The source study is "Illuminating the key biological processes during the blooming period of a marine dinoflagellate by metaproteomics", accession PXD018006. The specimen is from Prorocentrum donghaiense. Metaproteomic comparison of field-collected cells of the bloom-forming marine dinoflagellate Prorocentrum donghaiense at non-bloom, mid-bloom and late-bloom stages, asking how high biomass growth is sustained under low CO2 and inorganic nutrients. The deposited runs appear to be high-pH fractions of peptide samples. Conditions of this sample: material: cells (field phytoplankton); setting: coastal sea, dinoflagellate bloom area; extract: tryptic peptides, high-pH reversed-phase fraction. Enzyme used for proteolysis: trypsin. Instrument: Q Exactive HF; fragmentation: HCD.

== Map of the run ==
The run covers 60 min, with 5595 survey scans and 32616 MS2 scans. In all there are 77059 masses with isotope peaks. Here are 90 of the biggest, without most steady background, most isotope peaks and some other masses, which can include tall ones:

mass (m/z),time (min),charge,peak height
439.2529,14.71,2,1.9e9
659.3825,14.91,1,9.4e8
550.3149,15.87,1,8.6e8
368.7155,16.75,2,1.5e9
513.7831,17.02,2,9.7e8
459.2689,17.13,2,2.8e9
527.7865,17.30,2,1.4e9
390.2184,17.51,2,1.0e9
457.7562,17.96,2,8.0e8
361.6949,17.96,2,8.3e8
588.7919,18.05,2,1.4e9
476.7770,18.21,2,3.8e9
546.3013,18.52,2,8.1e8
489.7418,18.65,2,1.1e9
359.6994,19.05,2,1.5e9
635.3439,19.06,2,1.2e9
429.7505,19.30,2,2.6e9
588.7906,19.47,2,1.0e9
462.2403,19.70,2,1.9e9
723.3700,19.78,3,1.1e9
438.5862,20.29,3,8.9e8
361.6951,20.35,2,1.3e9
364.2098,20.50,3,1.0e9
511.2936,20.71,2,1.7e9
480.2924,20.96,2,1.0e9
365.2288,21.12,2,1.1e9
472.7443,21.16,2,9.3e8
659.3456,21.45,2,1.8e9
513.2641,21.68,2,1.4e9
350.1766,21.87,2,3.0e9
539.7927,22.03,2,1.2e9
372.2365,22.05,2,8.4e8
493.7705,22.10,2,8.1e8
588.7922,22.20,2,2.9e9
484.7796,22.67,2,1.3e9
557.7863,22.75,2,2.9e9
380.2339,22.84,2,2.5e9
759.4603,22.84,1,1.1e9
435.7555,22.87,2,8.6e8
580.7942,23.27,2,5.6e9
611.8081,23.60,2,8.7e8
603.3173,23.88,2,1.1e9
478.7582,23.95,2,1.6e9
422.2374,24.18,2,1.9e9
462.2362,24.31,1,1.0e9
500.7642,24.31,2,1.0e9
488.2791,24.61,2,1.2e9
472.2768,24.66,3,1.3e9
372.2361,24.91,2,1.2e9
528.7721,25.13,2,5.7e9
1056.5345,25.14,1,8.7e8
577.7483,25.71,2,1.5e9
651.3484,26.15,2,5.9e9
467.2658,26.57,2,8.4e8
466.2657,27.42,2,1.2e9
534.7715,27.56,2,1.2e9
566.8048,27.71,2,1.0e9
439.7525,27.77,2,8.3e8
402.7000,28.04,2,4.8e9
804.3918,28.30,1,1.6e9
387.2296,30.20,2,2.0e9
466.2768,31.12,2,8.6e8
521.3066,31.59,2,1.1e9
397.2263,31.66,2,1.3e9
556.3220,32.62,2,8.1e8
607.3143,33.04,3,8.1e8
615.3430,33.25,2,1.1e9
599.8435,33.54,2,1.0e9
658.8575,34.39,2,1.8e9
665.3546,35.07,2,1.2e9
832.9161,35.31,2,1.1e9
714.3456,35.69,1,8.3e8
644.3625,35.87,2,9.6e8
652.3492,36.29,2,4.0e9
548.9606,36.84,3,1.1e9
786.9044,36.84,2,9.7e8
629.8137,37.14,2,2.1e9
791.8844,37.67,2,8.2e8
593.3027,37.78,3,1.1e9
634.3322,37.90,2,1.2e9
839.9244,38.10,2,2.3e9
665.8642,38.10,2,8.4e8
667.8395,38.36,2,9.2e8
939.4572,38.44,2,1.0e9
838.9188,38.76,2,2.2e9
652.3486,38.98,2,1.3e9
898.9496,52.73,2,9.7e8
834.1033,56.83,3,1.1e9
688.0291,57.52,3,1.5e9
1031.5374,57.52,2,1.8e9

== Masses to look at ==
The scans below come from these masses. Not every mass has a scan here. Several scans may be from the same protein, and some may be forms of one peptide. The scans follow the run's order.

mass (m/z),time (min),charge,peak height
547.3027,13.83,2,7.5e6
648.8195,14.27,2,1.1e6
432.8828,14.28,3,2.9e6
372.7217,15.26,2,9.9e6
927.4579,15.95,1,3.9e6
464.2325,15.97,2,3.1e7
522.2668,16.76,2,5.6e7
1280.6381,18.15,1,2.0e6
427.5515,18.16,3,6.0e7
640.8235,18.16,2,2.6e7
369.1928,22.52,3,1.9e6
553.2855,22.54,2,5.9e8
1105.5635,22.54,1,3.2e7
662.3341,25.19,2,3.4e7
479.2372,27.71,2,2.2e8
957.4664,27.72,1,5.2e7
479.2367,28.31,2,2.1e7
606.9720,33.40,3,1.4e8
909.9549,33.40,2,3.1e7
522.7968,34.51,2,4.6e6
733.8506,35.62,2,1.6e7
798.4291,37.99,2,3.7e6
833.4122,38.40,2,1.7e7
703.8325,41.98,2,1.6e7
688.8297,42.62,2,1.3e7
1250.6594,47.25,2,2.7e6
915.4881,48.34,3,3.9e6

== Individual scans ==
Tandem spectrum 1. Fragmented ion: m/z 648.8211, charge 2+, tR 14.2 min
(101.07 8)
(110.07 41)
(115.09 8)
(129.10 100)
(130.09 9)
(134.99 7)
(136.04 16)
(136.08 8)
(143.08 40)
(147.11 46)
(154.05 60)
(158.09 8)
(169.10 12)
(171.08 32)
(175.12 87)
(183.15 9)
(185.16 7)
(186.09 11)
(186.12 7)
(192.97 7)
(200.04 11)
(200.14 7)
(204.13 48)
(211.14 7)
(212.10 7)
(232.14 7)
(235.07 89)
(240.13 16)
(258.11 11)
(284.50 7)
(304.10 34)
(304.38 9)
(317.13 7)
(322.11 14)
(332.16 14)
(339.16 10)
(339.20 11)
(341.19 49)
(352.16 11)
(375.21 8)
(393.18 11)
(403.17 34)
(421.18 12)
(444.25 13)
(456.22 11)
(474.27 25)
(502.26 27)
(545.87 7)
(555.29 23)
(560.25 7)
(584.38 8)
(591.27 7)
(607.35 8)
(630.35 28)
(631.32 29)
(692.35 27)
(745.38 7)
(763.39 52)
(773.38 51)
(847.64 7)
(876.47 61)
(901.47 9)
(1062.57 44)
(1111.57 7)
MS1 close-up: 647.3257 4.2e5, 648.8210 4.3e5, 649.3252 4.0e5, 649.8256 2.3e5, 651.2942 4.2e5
Peak labels: 147.11 -> y(1) +K, 204.13 -> y(2) +G, 341.19 -> y(3) +H, 456.22 -> y(4) +D, 555.29 -> y(5) +V, 692.35 -> y(6) +H, 763.39 -> y(7) +A, 876.47 -> y(8) +I, 1062.57 -> y(10) +SV, 235.07 -> b(2) +SM[Oxidation], 322.11 -> b(3) +S, 421.18 -> b(4) +V, 129.10 -> y(1)-H2O, 130.09 -> y(1)-NH3, 186.12 -> y(2)-H2O, 745.38 -> y(7)-H2O, 171.08 -> b(2)-CH4SO, 258.11 -> b(3)-CH4SO, 304.10 -> b(3)-H2O, 403.17 -> b(4)-H2O, 393.18 -> a(4), 352.16 -> internal HVD, 110.07 -> imm. H
Assignment: SM[Oxidation]SVIAHVDHGK (confidence 0.99)
Source protein: Tr-type G domain-containing protein (PCOR1329_LOCUS72743, A0ABN9X609, Prorocentrum cordatum)

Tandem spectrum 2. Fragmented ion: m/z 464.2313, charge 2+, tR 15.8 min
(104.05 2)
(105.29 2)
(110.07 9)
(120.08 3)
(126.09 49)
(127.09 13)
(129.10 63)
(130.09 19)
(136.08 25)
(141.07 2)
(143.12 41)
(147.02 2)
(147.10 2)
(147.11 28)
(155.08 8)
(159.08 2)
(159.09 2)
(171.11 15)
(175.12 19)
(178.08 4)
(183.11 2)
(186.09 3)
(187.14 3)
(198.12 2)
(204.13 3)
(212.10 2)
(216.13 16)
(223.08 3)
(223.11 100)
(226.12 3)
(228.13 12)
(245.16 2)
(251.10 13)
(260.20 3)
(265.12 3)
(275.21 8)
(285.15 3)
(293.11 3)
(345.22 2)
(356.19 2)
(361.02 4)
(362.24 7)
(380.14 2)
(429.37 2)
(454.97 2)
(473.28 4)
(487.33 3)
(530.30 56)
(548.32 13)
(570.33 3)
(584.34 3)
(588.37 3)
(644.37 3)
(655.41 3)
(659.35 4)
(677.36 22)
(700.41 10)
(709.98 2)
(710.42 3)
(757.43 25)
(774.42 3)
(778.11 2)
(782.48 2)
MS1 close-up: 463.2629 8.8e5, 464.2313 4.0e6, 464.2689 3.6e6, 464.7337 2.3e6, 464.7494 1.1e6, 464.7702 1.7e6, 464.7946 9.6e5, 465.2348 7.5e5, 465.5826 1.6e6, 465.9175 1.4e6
Peak labels: 147.11 -> y(1) +K, 275.21 -> y(2) +K, 362.24 -> y(3) +S, 548.32 -> y(4) +W, 677.36 -> y(5) +E, 251.10 -> b(2) +SY, 380.14 -> b(3) +E, 129.10 -> y(1)-H2O, 130.09 -> y(1)-NH3, 530.30 -> y(4)-H2O, 659.35 -> y(5)-H2O, 223.11 -> a(2), 198.12 -> internal SK-H2O, 216.13 -> internal SK, 265.12 -> internal YE-CO, 293.11 -> internal YE, 136.08 -> imm. Y, 159.09 -> imm. W
Assignment: SYEWSKK (confidence 0.98)
Source protein: Ribosomal protein L37 (PCOR1329_LOCUS45905, A0ABN9U7J2, Prorocentrum cordatum)

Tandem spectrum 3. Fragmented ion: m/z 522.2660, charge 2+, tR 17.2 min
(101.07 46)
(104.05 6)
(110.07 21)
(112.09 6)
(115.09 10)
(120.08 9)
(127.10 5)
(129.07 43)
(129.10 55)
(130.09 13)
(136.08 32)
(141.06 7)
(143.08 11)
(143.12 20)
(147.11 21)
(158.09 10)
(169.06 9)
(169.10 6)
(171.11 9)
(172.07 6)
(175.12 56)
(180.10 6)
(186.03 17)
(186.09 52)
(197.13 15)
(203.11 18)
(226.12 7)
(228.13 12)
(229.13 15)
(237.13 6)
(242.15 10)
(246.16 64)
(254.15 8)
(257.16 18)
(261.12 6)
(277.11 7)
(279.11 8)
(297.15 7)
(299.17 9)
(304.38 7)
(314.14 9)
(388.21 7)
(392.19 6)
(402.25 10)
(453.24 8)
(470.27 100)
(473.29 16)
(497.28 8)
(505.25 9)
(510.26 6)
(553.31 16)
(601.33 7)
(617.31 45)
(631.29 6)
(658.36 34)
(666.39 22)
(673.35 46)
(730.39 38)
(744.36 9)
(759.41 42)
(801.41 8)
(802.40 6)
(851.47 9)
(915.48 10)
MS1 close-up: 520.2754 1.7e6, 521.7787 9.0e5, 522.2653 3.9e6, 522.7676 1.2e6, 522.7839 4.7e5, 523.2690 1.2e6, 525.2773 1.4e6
Peak labels: 175.12 -> y(1) +R, 470.27 -> y(4) +PPT, 617.31 -> y(5) +M[Oxidation], 730.39 -> y(6) +I, 129.07 -> b(2) +GA, 186.09 -> b(3) +G, 314.14 -> b(4) +Q, 453.24 -> y(4)-NH3, 553.31 -> y(5)-CH4SO, 666.39 -> y(6)-CH4SO, 851.47 -> y(8)-CH4SO, 101.07 -> a(2), 158.09 -> a(3), 299.17 -> internal GQI, 104.05 -> imm. M, 112.09 -> imm. R-NH3
Assignment: GAGQIM[Oxidation]PPTR (confidence 0.99)
Source protein: Tr-type G domain-containing protein (PCOR1329_LOCUS72743, A0ABN9X609, Prorocentrum cordatum)

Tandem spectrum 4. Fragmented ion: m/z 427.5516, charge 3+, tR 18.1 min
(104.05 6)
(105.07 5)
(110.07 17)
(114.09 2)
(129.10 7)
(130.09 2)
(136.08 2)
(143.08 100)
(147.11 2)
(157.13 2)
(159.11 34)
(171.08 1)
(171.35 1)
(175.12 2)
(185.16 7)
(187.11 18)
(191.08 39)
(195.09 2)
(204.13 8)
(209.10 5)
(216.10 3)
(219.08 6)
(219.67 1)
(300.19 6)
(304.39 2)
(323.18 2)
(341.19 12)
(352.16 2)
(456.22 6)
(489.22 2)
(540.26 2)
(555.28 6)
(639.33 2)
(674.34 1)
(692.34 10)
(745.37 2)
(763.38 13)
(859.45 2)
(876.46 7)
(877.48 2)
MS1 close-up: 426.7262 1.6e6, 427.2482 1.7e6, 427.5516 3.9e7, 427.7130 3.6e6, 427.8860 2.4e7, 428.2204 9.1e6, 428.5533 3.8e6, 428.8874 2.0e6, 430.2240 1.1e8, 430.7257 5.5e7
Against scan 1, the neutral mass is about 15.99 Da lighter. The peaks in common include that scan's y(1), y(2), y(3), y(4), y(5), y(6), y(7) and y(8). Moved by the same mass: scan 1's b(2) to 219.08.
Peak labels: 147.11 -> y(1) +K, 204.13 -> y(2) +G, 341.19 -> y(3) +H, 456.22 -> y(4) +D, 555.28 -> y(5) +V, 692.34 -> y(6) +H, 763.38 -> y(7) +A, 876.46 -> y(8) +I, 219.08 -> b(2) +SM, 129.10 -> y(1)-H2O, 130.09 -> y(1)-NH3, 187.11 -> y(2)-NH3, 674.34 -> y(6)-H2O, 745.37 -> y(7)-H2O, 859.45 -> y(8)-NH3, 191.08 -> a(2), 195.09 -> internal HG, 209.10 -> internal AH, 300.19 -> internal SVI, 352.16 -> internal HVD, 489.22 -> internal HVDH, 104.05 -> imm. M, 110.07 -> imm. H
Assignment: SMSVIAHVDHGK (confidence 0.99)
Source protein: Tr-type G domain-containing protein (PCOR1329_LOCUS72743, A0ABN9X609, Prorocentrum cordatum)

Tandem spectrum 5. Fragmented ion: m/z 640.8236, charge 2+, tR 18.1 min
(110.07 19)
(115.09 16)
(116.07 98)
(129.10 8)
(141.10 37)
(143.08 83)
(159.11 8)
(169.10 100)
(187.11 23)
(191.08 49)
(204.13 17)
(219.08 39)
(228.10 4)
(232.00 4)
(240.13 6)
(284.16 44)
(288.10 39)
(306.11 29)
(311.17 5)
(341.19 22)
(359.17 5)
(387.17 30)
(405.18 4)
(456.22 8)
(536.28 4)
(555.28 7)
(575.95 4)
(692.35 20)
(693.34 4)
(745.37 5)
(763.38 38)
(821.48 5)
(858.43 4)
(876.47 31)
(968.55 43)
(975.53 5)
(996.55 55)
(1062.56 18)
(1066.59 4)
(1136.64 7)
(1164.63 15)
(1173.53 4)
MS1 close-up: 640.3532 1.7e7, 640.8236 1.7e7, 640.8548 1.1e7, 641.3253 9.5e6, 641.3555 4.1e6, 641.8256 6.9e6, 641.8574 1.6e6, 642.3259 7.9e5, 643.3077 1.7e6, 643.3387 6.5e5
The same neutral mass as scan 4, in a different charge state and at about the same time. Shared peaks include scan 4's b(2), y(2), y(3), y(4), y(5), y(6), y(7) and y(8).
Peak labels: 204.13 -> y(2) +GK, 341.19 -> y(3) +H, 456.22 -> y(4) +D, 555.28 -> y(5) +V, 692.35 -> y(6) +H, 763.38 -> y(7) +A, 876.47 -> y(8) +I, 975.53 -> y(9) +V, 1062.56 -> y(10) +S, 219.08 -> b(2) +SM, 306.11 -> b(3) +S, 405.18 -> b(4) +V, 129.10 -> y(1)-H2O, 187.11 -> y(2)-NH3, 745.37 -> y(7)-H2O, 288.10 -> b(3)-H2O, 387.17 -> b(4)-H2O, 191.08 -> a(2), 110.07 -> imm. H
Assignment: SMSVIAHVDHGK (confidence 0.99)
Source protein: Tr-type G domain-containing protein (PCOR1329_LOCUS72743, A0ABN9X609, Prorocentrum cordatum)

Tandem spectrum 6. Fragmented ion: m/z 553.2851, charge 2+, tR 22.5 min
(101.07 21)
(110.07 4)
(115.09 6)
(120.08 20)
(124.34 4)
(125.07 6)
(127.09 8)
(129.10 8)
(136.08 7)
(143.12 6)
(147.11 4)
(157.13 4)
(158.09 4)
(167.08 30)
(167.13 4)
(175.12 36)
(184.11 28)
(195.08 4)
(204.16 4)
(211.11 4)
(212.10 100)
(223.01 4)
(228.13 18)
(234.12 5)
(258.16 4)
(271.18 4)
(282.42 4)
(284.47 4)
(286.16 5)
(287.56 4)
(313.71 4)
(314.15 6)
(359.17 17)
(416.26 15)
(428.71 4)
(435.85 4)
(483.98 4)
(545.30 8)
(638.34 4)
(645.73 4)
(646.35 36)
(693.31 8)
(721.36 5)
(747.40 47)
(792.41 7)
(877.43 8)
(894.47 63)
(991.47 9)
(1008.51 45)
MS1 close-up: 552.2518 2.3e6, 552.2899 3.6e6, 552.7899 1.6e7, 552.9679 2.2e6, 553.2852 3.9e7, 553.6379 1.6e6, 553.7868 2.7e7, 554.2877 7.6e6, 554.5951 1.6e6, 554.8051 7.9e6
Peak labels: 175.12 -> y(1) +R, 416.26 -> y(3) +QI, 545.30 -> y(4) +E, 646.35 -> y(5) +T, 747.40 -> y(6) +T, 894.47 -> y(7) +F, 1008.51 -> y(8) +N, 212.10 -> b(2) +PN, 359.17 -> b(3) +F, 158.09 -> y(1)-NH3, 271.18 -> y(2)-NH3, 877.43 -> y(7)-NH3, 991.47 -> y(8)-NH3, 195.08 -> b(2)-NH3, 184.11 -> a(2), 101.07 -> imm. Q, 120.08 -> imm. F
Assignment: PNFTTEQIR (confidence 0.99)
Source protein: Tr-type G domain-containing protein (PCOR1329_LOCUS72743, A0ABN9X609, Prorocentrum cordatum)

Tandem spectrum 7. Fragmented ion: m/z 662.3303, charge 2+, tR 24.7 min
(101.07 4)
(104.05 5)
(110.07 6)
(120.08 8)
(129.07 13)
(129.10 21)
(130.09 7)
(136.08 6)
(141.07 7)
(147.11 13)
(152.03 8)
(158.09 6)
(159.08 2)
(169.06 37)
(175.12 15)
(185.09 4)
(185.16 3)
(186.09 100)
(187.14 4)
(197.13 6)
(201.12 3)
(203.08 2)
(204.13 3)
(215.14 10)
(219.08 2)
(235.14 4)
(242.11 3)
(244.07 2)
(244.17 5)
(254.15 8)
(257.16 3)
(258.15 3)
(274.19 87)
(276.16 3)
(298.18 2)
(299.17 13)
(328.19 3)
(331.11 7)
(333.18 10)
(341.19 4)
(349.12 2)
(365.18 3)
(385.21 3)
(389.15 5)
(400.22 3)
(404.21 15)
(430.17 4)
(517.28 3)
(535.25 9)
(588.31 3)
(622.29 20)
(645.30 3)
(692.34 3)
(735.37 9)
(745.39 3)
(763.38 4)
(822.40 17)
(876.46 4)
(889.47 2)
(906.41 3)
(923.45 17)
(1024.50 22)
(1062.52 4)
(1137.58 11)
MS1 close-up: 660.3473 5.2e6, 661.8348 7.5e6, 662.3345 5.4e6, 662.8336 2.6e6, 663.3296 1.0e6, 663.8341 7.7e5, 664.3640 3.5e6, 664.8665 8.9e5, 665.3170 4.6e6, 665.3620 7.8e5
Peak labels: 147.11 -> y(1) +K, 204.13 -> y(2) +G, 341.19 -> y(3) +H, 692.34 -> y(6) +HVD, 763.38 -> y(7) +A, 876.46 -> y(8) +I, 349.12 -> b(3) +[Carbamyl]-SMS, 129.10 -> y(1)-H2O, 130.09 -> y(1)-NH3, 588.31 -> y(11)-H2O++, 244.07 -> b(2)-H2O, 331.11 -> b(3)-H2O, 430.17 -> b(4)-H2O, 104.05 -> imm. M, 110.07 -> imm. H
Assignment: [Carbamyl]-SMSVIAHVDHGK (confidence 0.40)
Source protein: Tr-type G domain-containing protein (PCOR1329_LOCUS72743, A0ABN9X609, Prorocentrum cordatum), if the peptide is right

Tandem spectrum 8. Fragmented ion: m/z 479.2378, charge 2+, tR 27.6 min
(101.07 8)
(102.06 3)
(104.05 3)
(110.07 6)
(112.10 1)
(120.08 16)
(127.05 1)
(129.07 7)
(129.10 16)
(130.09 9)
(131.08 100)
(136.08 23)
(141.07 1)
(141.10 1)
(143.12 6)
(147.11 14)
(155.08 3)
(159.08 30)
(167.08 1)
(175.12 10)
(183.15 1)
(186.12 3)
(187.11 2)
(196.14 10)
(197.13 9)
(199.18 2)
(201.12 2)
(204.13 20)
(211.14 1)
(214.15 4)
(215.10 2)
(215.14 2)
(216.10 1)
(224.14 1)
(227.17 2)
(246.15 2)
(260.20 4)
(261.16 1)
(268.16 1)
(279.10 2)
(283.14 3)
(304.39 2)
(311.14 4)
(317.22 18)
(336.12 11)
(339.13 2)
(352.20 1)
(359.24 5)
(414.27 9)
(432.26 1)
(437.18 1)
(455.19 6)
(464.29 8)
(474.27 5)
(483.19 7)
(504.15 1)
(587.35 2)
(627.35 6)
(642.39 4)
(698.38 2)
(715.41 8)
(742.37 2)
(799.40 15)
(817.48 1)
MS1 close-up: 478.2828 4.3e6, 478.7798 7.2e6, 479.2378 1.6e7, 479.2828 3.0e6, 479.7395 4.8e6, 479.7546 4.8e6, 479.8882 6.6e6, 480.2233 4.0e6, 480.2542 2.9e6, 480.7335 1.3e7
Peak labels: 147.11 -> y(1) +K, 204.13 -> y(2) +G, 317.22 -> y(3) +L, 464.29 -> y(4) +F, 627.35 -> y(5) +Y, 742.37 -> y(6) +D, 799.40 -> y(7) +G, 159.08 -> b(2) +SA, 216.10 -> b(3) +G, 129.10 -> y(1)-H2O, 130.09 -> y(1)-NH3, 186.12 -> y(2)-H2O, 187.11 -> y(2)-NH3, 141.07 -> b(2)-H2O, 131.08 -> a(2), 101.07 -> internal AG-CO, 129.07 -> internal AG, 261.16 -> internal FL, 279.10 -> internal DY, 283.14 -> internal YF-CO, 311.14 -> internal YF, 336.12 -> internal GDY, 483.19 -> internal GDYF, 120.08 -> imm. F, 136.08 -> imm. Y
Assignment: SAGDYFLGK (confidence 0.99)
Source protein: Uncharacterized protein (PCOR1329_LOCUS42491, A0ABN9TUJ9, Prorocentrum cordatum)

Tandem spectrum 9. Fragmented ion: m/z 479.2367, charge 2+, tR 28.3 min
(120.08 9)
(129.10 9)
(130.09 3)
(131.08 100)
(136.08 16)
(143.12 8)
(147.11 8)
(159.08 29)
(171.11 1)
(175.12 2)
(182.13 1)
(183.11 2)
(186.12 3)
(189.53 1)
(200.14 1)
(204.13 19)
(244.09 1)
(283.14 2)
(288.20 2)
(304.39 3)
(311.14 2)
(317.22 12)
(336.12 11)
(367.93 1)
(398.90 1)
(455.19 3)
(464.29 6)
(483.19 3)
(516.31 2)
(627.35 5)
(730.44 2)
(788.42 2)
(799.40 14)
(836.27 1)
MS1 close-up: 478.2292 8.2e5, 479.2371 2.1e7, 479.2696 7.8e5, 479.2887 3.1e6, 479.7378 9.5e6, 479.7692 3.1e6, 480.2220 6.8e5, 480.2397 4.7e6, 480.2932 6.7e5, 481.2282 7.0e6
Same precursor as scan 8. The peaks in common include that scan's b(2), y(1), y(2), y(3), y(4), y(5) and y(7).
Peak labels: 147.11 -> y(1) +K, 204.13 -> y(2) +G, 317.22 -> y(3) +L, 464.29 -> y(4) +F, 627.35 -> y(5) +Y, 799.40 -> y(7) +GD, 159.08 -> b(2) +SA, 129.10 -> y(1)-H2O, 130.09 -> y(1)-NH3, 186.12 -> y(2)-H2O, 131.08 -> a(2), 143.12 -> internal LG-CO, 171.11 -> internal LG, 244.09 -> internal AGD, 283.14 -> internal YF-CO, 311.14 -> internal YF, 336.12 -> internal GDY, 483.19 -> internal GDYF, 120.08 -> imm. F, 136.08 -> imm. Y
Assignment: SAGDYFLGK (confidence 0.99)
Source protein: Uncharacterized protein (PCOR1329_LOCUS42491, A0ABN9TUJ9, Prorocentrum cordatum)

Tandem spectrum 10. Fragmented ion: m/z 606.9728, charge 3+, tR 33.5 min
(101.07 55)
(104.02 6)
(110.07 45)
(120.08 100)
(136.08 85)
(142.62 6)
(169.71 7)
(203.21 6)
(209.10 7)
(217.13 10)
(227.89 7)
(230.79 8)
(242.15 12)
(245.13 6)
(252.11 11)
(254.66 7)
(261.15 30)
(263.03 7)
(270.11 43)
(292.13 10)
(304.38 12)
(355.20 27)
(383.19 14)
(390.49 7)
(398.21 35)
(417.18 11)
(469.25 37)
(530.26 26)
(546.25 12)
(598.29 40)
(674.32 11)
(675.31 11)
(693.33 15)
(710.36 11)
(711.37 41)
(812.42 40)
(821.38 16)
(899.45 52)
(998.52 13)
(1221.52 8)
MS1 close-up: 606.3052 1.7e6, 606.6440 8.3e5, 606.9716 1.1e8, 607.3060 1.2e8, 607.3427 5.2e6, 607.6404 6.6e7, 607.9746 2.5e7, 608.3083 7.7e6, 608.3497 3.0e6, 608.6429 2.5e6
Peak labels: none
Assignment: not identified

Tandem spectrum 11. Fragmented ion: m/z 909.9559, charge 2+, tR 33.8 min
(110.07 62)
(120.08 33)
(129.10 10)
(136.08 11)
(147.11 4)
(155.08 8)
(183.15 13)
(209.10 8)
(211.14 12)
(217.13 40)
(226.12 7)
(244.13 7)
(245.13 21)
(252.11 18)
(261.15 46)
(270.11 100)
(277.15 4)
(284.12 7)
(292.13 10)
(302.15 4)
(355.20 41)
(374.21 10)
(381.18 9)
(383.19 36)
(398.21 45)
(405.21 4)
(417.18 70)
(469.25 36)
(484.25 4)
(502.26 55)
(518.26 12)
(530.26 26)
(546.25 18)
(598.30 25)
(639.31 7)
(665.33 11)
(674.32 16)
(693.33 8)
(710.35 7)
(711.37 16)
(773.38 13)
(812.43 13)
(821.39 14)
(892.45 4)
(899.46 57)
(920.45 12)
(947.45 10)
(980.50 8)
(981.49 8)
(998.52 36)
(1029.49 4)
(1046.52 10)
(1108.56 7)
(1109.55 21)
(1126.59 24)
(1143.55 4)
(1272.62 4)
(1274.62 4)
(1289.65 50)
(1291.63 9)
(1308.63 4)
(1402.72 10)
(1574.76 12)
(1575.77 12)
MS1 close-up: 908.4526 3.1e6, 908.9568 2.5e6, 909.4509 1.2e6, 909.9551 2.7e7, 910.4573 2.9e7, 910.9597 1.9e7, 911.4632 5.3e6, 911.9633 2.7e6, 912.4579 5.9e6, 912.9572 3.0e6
Peak labels: none
Assignment: unassigned

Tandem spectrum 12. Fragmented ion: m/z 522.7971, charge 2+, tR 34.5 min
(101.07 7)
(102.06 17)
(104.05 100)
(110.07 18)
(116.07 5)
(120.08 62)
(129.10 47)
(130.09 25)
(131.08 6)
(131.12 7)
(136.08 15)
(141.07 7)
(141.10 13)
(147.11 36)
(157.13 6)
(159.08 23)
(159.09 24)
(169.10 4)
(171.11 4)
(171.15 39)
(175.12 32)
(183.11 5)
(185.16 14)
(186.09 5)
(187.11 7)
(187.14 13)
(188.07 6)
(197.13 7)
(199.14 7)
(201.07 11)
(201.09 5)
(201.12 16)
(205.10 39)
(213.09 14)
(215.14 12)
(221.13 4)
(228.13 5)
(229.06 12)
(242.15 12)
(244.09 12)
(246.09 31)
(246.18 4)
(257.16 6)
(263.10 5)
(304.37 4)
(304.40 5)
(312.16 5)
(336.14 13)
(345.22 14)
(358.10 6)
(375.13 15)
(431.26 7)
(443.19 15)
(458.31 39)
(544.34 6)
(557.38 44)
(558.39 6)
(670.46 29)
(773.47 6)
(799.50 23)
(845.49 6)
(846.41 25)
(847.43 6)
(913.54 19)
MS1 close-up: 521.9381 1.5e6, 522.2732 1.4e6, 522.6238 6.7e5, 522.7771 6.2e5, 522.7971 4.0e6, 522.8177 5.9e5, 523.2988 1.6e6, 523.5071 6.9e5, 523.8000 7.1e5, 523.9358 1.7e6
Peak labels: 175.12 -> y(1) +R, 345.22 -> y(3) +AV, 458.31 -> y(4) +L, 557.38 -> y(5) +V, 670.46 -> y(6) +L, 799.50 -> y(7) +E, 913.54 -> y(8) +N, 246.09 -> b(2) +MN, 375.13 -> b(3) +E, 257.16 -> y(2)-NH3, 229.06 -> b(2)-NH3, 358.10 -> b(3)-NH3, 102.06 -> imm. E, 104.05 -> imm. M
Assignment: MNELVLAVR (confidence 0.99)
Source protein: Tr-type G domain-containing protein (PCOR1329_LOCUS72743, A0ABN9X609, Prorocentrum cordatum)

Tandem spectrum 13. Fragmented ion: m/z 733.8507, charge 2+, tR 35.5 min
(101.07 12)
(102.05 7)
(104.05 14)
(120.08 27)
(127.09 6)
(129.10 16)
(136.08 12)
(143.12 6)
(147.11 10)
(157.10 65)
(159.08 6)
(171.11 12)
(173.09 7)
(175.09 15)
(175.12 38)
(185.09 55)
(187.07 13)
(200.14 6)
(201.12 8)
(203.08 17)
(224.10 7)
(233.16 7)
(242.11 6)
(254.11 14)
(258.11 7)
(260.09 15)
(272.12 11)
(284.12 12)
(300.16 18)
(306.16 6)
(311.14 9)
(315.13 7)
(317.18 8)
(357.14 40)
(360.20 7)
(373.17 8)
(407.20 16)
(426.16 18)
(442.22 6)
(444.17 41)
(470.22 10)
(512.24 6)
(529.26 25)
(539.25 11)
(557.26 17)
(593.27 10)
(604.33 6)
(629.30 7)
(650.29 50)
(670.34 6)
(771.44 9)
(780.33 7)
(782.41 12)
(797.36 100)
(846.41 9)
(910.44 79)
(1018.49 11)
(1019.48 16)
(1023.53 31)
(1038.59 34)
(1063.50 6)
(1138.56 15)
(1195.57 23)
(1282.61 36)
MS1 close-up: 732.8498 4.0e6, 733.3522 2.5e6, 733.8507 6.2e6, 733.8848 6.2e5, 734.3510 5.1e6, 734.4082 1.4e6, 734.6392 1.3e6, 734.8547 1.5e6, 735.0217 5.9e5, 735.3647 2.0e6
Peak labels: 175.12 -> y(1) +R, 306.16 -> y(2) +M, 407.20 -> y(3) +T, 593.27 -> y(5) +GE, 650.29 -> y(6) +G, 797.36 -> y(7) +F, 910.44 -> y(8) +I, 1023.53 -> y(9) +I, 1138.56 -> y(10) +D, 1195.57 -> y(11) +G, 1282.61 -> y(12) +S, 185.09 -> b(2) +SP, 272.12 -> b(3) +S, 444.17 -> b(5) +GD, 557.26 -> b(6) +I, 670.34 -> b(7) +I, 780.33 -> y(7)-NH3, 254.11 -> b(3)-H2O, 311.14 -> b(4)-H2O, 426.16 -> b(5)-H2O, 539.25 -> b(6)-H2O, 157.10 -> a(2), 529.26 -> a(6), 159.08 -> internal GE-CO, 187.07 -> internal GE, 224.10 -> internal PSG-H2O, 242.11 -> internal PSG, 260.09 -> internal SGD, 357.14 -> internal PSGD, 373.17 -> internal SGDI, 470.22 -> internal PSGDI, 102.05 -> imm. E, 104.05 -> imm. M, 120.08 -> imm. F
Assignment: SPSGDIIFGGETMR (confidence 0.99)
Source protein: Photosystem II CP43 protein (psbC, Q5DWT7, Prorocentrum micans)

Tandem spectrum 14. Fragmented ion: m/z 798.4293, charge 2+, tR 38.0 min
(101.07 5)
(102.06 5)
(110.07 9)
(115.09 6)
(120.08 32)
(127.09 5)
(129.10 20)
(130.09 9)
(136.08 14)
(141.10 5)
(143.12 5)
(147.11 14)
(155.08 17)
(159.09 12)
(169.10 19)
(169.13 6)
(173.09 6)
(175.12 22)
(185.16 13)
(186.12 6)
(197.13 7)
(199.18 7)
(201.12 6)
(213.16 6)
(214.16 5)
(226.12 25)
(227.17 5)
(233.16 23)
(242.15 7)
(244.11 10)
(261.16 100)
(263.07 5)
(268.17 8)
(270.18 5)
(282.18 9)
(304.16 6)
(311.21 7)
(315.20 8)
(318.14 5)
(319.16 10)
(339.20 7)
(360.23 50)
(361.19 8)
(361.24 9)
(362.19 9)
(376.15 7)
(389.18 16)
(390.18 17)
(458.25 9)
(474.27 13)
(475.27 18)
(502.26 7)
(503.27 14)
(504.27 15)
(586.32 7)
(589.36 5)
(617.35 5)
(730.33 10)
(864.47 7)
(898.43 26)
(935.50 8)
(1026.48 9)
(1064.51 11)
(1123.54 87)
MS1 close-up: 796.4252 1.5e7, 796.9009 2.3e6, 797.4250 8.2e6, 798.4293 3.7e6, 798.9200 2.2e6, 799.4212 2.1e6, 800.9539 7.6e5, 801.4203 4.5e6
Peak labels: 175.12 -> y(1) +R, 304.16 -> y(2) +E, 730.33 -> y(6), 898.43 -> y(8) +PA, 1026.48 -> y(10) +GA, 1123.54 -> y(11) +P, 261.16 -> b(2) +FL, 360.23 -> b(3) +V, 233.16 -> a(2), 127.09 -> internal PG-CO, 141.10 -> internal AP-CO, 155.08 -> internal PG, 169.10 -> internal AP, 185.16 -> internal LV-CO, 213.16 -> internal LV, 226.12 -> internal PGA, 268.17 -> internal IPG, 339.20 -> internal IPGA, 102.06 -> imm. E, 120.08 -> imm. F
Assignment: FLVIPGAPAPAEEER (confidence 0.90)
Source protein: Uncharacterized protein (PCOR1329_LOCUS72659, A0ABN9X5P9, Prorocentrum cordatum)

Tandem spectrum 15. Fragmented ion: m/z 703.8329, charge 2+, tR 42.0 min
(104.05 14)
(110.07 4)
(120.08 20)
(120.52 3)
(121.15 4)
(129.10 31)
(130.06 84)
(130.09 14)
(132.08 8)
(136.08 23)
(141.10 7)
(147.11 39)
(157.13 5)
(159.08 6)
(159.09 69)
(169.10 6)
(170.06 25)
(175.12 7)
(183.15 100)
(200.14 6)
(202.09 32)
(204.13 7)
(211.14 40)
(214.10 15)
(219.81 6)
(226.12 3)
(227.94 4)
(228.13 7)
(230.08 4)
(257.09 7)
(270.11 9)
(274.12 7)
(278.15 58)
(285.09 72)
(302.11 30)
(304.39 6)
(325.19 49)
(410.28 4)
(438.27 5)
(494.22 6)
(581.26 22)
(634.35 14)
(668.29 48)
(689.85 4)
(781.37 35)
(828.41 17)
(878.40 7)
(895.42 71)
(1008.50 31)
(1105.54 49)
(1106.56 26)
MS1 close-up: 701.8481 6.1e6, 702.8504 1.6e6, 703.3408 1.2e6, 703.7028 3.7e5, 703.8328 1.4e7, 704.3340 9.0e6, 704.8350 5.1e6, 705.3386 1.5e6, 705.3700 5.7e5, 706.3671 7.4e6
Peak labels: 147.11 -> y(1) +K, 278.15 -> y(2) +M, 494.22 -> y(4) +TD, 581.26 -> y(5) +S, 668.29 -> y(6) +S, 781.37 -> y(7) +L, 895.42 -> y(8) +N, 1008.50 -> y(9) +L, 1105.54 -> y(10) +P, 302.11 -> b(2) +WD, 129.10 -> y(1)-H2O, 130.09 -> y(1)-NH3, 274.12 -> a(2), 183.15 -> internal PL-CO, 200.14 -> internal LN-CO, 211.14 -> internal PL, 228.13 -> internal LN, 325.19 -> internal PLN, 438.27 -> internal PLNL, 104.05 -> imm. M, 159.09 -> imm. W
Assignment: WDPLNLSSTDMK (confidence 0.99)
Source protein: Uncharacterized protein (PCOR1329_LOCUS42491, A0ABN9TUJ9, Prorocentrum cordatum)

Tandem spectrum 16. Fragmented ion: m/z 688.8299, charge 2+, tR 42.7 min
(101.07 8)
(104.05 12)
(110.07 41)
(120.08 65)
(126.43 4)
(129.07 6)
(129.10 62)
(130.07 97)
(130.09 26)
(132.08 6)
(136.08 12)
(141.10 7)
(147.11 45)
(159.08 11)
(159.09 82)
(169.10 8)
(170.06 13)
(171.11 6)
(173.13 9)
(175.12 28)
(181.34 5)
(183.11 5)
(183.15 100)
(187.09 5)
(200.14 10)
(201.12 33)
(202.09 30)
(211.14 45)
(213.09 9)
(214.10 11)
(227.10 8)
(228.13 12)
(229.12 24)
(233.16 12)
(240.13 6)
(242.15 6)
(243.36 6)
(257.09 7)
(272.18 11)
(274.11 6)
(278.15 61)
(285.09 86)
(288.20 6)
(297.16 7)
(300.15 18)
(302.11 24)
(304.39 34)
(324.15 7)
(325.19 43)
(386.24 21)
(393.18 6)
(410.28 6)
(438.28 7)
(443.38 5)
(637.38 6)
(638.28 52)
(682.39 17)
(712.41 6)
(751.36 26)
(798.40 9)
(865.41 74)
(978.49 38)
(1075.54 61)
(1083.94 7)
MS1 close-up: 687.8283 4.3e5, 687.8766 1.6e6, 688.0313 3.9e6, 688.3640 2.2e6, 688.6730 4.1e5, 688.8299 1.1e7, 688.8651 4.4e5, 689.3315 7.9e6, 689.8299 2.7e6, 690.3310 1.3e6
Peak labels: 147.11 -> y(1) +K, 278.15 -> y(2) +M, 393.18 -> y(3) +D, 638.28 -> y(6) +GST, 751.36 -> y(7) +L, 865.41 -> y(8) +N, 978.49 -> y(9) +L, 1075.54 -> y(10) +P, 302.11 -> b(2) +WD, 129.10 -> y(1)-H2O, 130.09 -> y(1)-NH3, 274.11 -> a(2), 325.19 -> internal PLN, 104.05 -> imm. M, 159.09 -> imm. W
Assignment: WDPLNLGSTDMK (confidence 0.99)
Source protein: a variant or close relative of Uncharacterized protein (PCOR1329_LOCUS42491, A0ABN9TUJ9, Prorocentrum cordatum)

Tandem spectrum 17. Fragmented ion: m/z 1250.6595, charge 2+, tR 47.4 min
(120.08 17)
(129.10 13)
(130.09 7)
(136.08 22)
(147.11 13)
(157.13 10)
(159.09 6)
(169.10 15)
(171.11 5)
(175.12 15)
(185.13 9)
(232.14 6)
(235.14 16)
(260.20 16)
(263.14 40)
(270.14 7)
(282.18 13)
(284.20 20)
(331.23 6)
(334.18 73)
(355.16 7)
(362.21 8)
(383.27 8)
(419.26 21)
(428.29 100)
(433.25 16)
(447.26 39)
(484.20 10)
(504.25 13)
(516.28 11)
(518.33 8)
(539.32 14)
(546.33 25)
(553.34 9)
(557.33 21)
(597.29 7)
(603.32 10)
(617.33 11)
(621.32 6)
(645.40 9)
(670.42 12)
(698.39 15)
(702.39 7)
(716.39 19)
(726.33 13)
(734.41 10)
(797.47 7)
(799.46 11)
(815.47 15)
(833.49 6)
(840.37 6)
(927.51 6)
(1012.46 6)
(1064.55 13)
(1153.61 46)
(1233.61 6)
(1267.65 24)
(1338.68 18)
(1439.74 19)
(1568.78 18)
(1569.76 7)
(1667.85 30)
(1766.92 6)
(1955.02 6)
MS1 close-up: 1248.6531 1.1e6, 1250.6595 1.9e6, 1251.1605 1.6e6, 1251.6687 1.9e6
Peak labels: 147.11 -> y(1) +K, 260.20 -> y(2) +I, 331.23 -> y(3) +A, 428.29 -> y(4) +P, 557.33 -> y(5) +E, 670.42 -> y(6) +I, 799.46 -> y(7) +E, 927.51 -> y(8) +Q, 1153.61 -> y(10) +PE, 1267.65 -> y(11) +N, 1338.68 -> y(12) +A, 1439.74 -> y(13) +T, 1568.78 -> y(14) +E, 1667.85 -> y(15) +V, 1766.92 -> y(16) +V, 1955.02 -> y(18) +ST, 263.14 -> b(2) +YV, 334.18 -> b(3) +A, 447.26 -> b(4) +I, 546.33 -> b(5) +V, 734.41 -> b(7) +ST, 129.10 -> y(1)-H2O, 130.09 -> y(1)-NH3, 539.32 -> y(5)-H2O, 716.39 -> b(7)-H2O, 815.47 -> b(8)-H2O, 235.14 -> a(2), 419.26 -> a(4), 518.33 -> a(5), 157.13 -> internal AI-CO, 169.10 -> internal PA, 171.11 -> internal VA, 185.13 -> internal AI, 282.18 -> internal PAI, 284.20 -> internal VAI, 355.16 -> internal PEQ, 484.20 -> internal PEQE, 597.29 -> internal PEQEI, 726.33 -> internal PEQEIE, 136.08 -> imm. Y
Assignment: YVAIVSTVVETANPEQEIEPAIK (confidence 0.99)
Source protein: Rab GDP dissociation inhibitor (PCOR1329_LOCUS76964, A0ABN9XLT7, Prorocentrum cordatum)

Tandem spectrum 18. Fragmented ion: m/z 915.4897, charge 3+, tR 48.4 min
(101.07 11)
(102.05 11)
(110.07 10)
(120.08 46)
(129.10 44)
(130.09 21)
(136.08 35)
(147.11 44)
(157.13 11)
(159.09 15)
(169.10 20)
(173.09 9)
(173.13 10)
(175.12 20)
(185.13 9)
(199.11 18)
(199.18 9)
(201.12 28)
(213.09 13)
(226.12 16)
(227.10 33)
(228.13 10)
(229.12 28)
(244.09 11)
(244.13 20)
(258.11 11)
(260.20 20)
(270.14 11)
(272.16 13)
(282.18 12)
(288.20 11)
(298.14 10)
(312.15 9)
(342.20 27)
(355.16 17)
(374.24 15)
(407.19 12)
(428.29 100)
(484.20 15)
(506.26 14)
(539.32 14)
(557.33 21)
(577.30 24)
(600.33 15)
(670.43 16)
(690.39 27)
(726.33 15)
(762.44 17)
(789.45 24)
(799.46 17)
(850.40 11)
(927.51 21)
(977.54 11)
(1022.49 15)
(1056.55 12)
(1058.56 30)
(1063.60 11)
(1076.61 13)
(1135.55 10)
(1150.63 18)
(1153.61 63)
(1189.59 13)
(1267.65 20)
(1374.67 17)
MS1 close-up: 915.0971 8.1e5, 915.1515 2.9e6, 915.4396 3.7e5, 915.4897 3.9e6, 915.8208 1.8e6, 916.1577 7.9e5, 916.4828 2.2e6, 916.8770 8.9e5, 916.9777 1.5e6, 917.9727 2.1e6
Peak labels: 147.11 -> y(1) +K, 260.20 -> y(2) +I, 428.29 -> y(4) +PA, 557.33 -> y(5) +E, 799.46 -> y(7) +EI, 927.51 -> y(8) +Q, 1056.55 -> y(9) +E, 1153.61 -> y(10) +P, 1267.65 -> y(11) +N, 244.13 -> b(2) +DK, 407.19 -> b(3) +Y, 506.26 -> b(4) +V, 577.30 -> b(5) +A, 690.39 -> b(6) +I, 789.45 -> b(7) +V, 977.54 -> b(9) +ST, 1076.61 -> b(10) +V, 129.10 -> y(1)-H2O, 130.09 -> y(1)-NH3, 539.32 -> y(5)-H2O, 226.12 -> b(2)-H2O, 227.10 -> b(2)-NH3, 157.13 -> internal AI-CO, 169.10 -> internal PA, 173.09 -> internal TA, 173.13 -> internal TV-CO, 185.13 -> internal AI, 201.12 -> internal TV, 229.12 -> internal VE, 258.11 -> internal EQ, 282.18 -> internal PAI, 298.14 -> internal EPA, 355.16 -> internal PEQ, 484.20 -> internal PEQE, 726.33 -> internal PEQEIE, 101.07 -> imm. Q, 102.05 -> imm. E, 136.08 -> imm. Y
Assignment: DKYVAIVSTVVETANPEQEIEPAIK isolated at M+1 (confidence 0.99)
Source protein: Rab GDP dissociation inhibitor (PCOR1329_LOCUS76964, A0ABN9XLT7, Prorocentrum cordatum)

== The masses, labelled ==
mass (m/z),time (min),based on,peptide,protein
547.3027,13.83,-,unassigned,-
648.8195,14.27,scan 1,SM[Oxidation]SVIAHVDHGK,Tr-type G domain-containing protein (A0ABN9X609)
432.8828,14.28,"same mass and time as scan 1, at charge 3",SM[Oxidation]SVIAHVDHGK,Tr-type G domain-containing protein (A0ABN9X609)
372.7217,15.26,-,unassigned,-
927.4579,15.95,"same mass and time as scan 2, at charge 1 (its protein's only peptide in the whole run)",SYEWSKK,Ribosomal protein L37 (A0ABN9U7J2) (rests on one peptide)
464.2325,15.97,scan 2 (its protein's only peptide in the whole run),SYEWSKK,Ribosomal protein L37 (A0ABN9U7J2) (rests on one peptide)
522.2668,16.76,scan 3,GAGQIM[Oxidation]PPTR,Tr-type G domain-containing protein (A0ABN9X609)
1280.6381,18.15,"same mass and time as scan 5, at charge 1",SMSVIAHVDHGK,Tr-type G domain-containing protein (A0ABN9X609)
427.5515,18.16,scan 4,SMSVIAHVDHGK,Tr-type G domain-containing protein (A0ABN9X609)
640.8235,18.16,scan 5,SMSVIAHVDHGK,Tr-type G domain-containing protein (A0ABN9X609)
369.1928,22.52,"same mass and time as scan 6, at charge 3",PNFTTEQIR,Tr-type G domain-containing protein (A0ABN9X609)
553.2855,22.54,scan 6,PNFTTEQIR,Tr-type G domain-containing protein (A0ABN9X609)
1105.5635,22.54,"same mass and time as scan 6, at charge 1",PNFTTEQIR,Tr-type G domain-containing protein (A0ABN9X609)
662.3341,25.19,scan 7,[Carbamyl]-SMSVIAHVDHGK (only a guess),"Tr-type G domain-containing protein (A0ABN9X609), if the peptide is right"
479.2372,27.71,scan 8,SAGDYFLGK,Uncharacterized protein (A0ABN9TUJ9)
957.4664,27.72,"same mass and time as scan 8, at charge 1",SAGDYFLGK,Uncharacterized protein (A0ABN9TUJ9)
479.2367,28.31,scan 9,SAGDYFLGK,Uncharacterized protein (A0ABN9TUJ9)
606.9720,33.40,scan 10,unassigned,-
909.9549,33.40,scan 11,unassigned,-
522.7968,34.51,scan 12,MNELVLAVR,Tr-type G domain-containing protein (A0ABN9X609)
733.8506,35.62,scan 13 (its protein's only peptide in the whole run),SPSGDIIFGGETMR,psbC (rests on one peptide)
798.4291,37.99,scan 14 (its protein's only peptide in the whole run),FLVIPGAPAPAEEER,Uncharacterized protein (A0ABN9X5P9) (rests on one peptide)
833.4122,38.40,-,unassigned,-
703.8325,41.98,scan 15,WDPLNLSSTDMK,Uncharacterized protein (A0ABN9TUJ9)
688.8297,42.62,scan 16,WDPLNLGSTDMK,a variant or close relative of Uncharacterized protein (A0ABN9TUJ9)
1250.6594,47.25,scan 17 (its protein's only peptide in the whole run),YVAIVSTVVETANPEQEIEPAIK,Rab GDP dissociation inhibitor (A0ABN9XLT7) (rests on one peptide)
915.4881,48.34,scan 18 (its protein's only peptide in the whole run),DKYVAIVSTVVETANPEQEIEPAIK isolated at M+1,Rab GDP dissociation inhibitor (A0ABN9XLT7) (rests on one peptide)

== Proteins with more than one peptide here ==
- Scans 1, 3, 4, 5, 6 and 12: 4 peptides of Tr-type G domain-containing protein (PCOR1329_LOCUS72743, A0ABN9X609, Prorocentrum cordatum). These scans cover residues 2-10, 21-32, 673-682 and 787-795 of its 1016 residues. Scan 7 may belong here too.
- Scans 8, 9, 15 and 16: 3 peptides of Uncharacterized protein (PCOR1329_LOCUS42491, A0ABN9TUJ9, Prorocentrum cordatum) or of its close relatives.
- Scans 17 and 18: 2 peptides of Rab GDP dissociation inhibitor (PCOR1329_LOCUS76964, A0ABN9XLT7, Prorocentrum cordatum). These scans cover residues 187-211 of its 281 residues.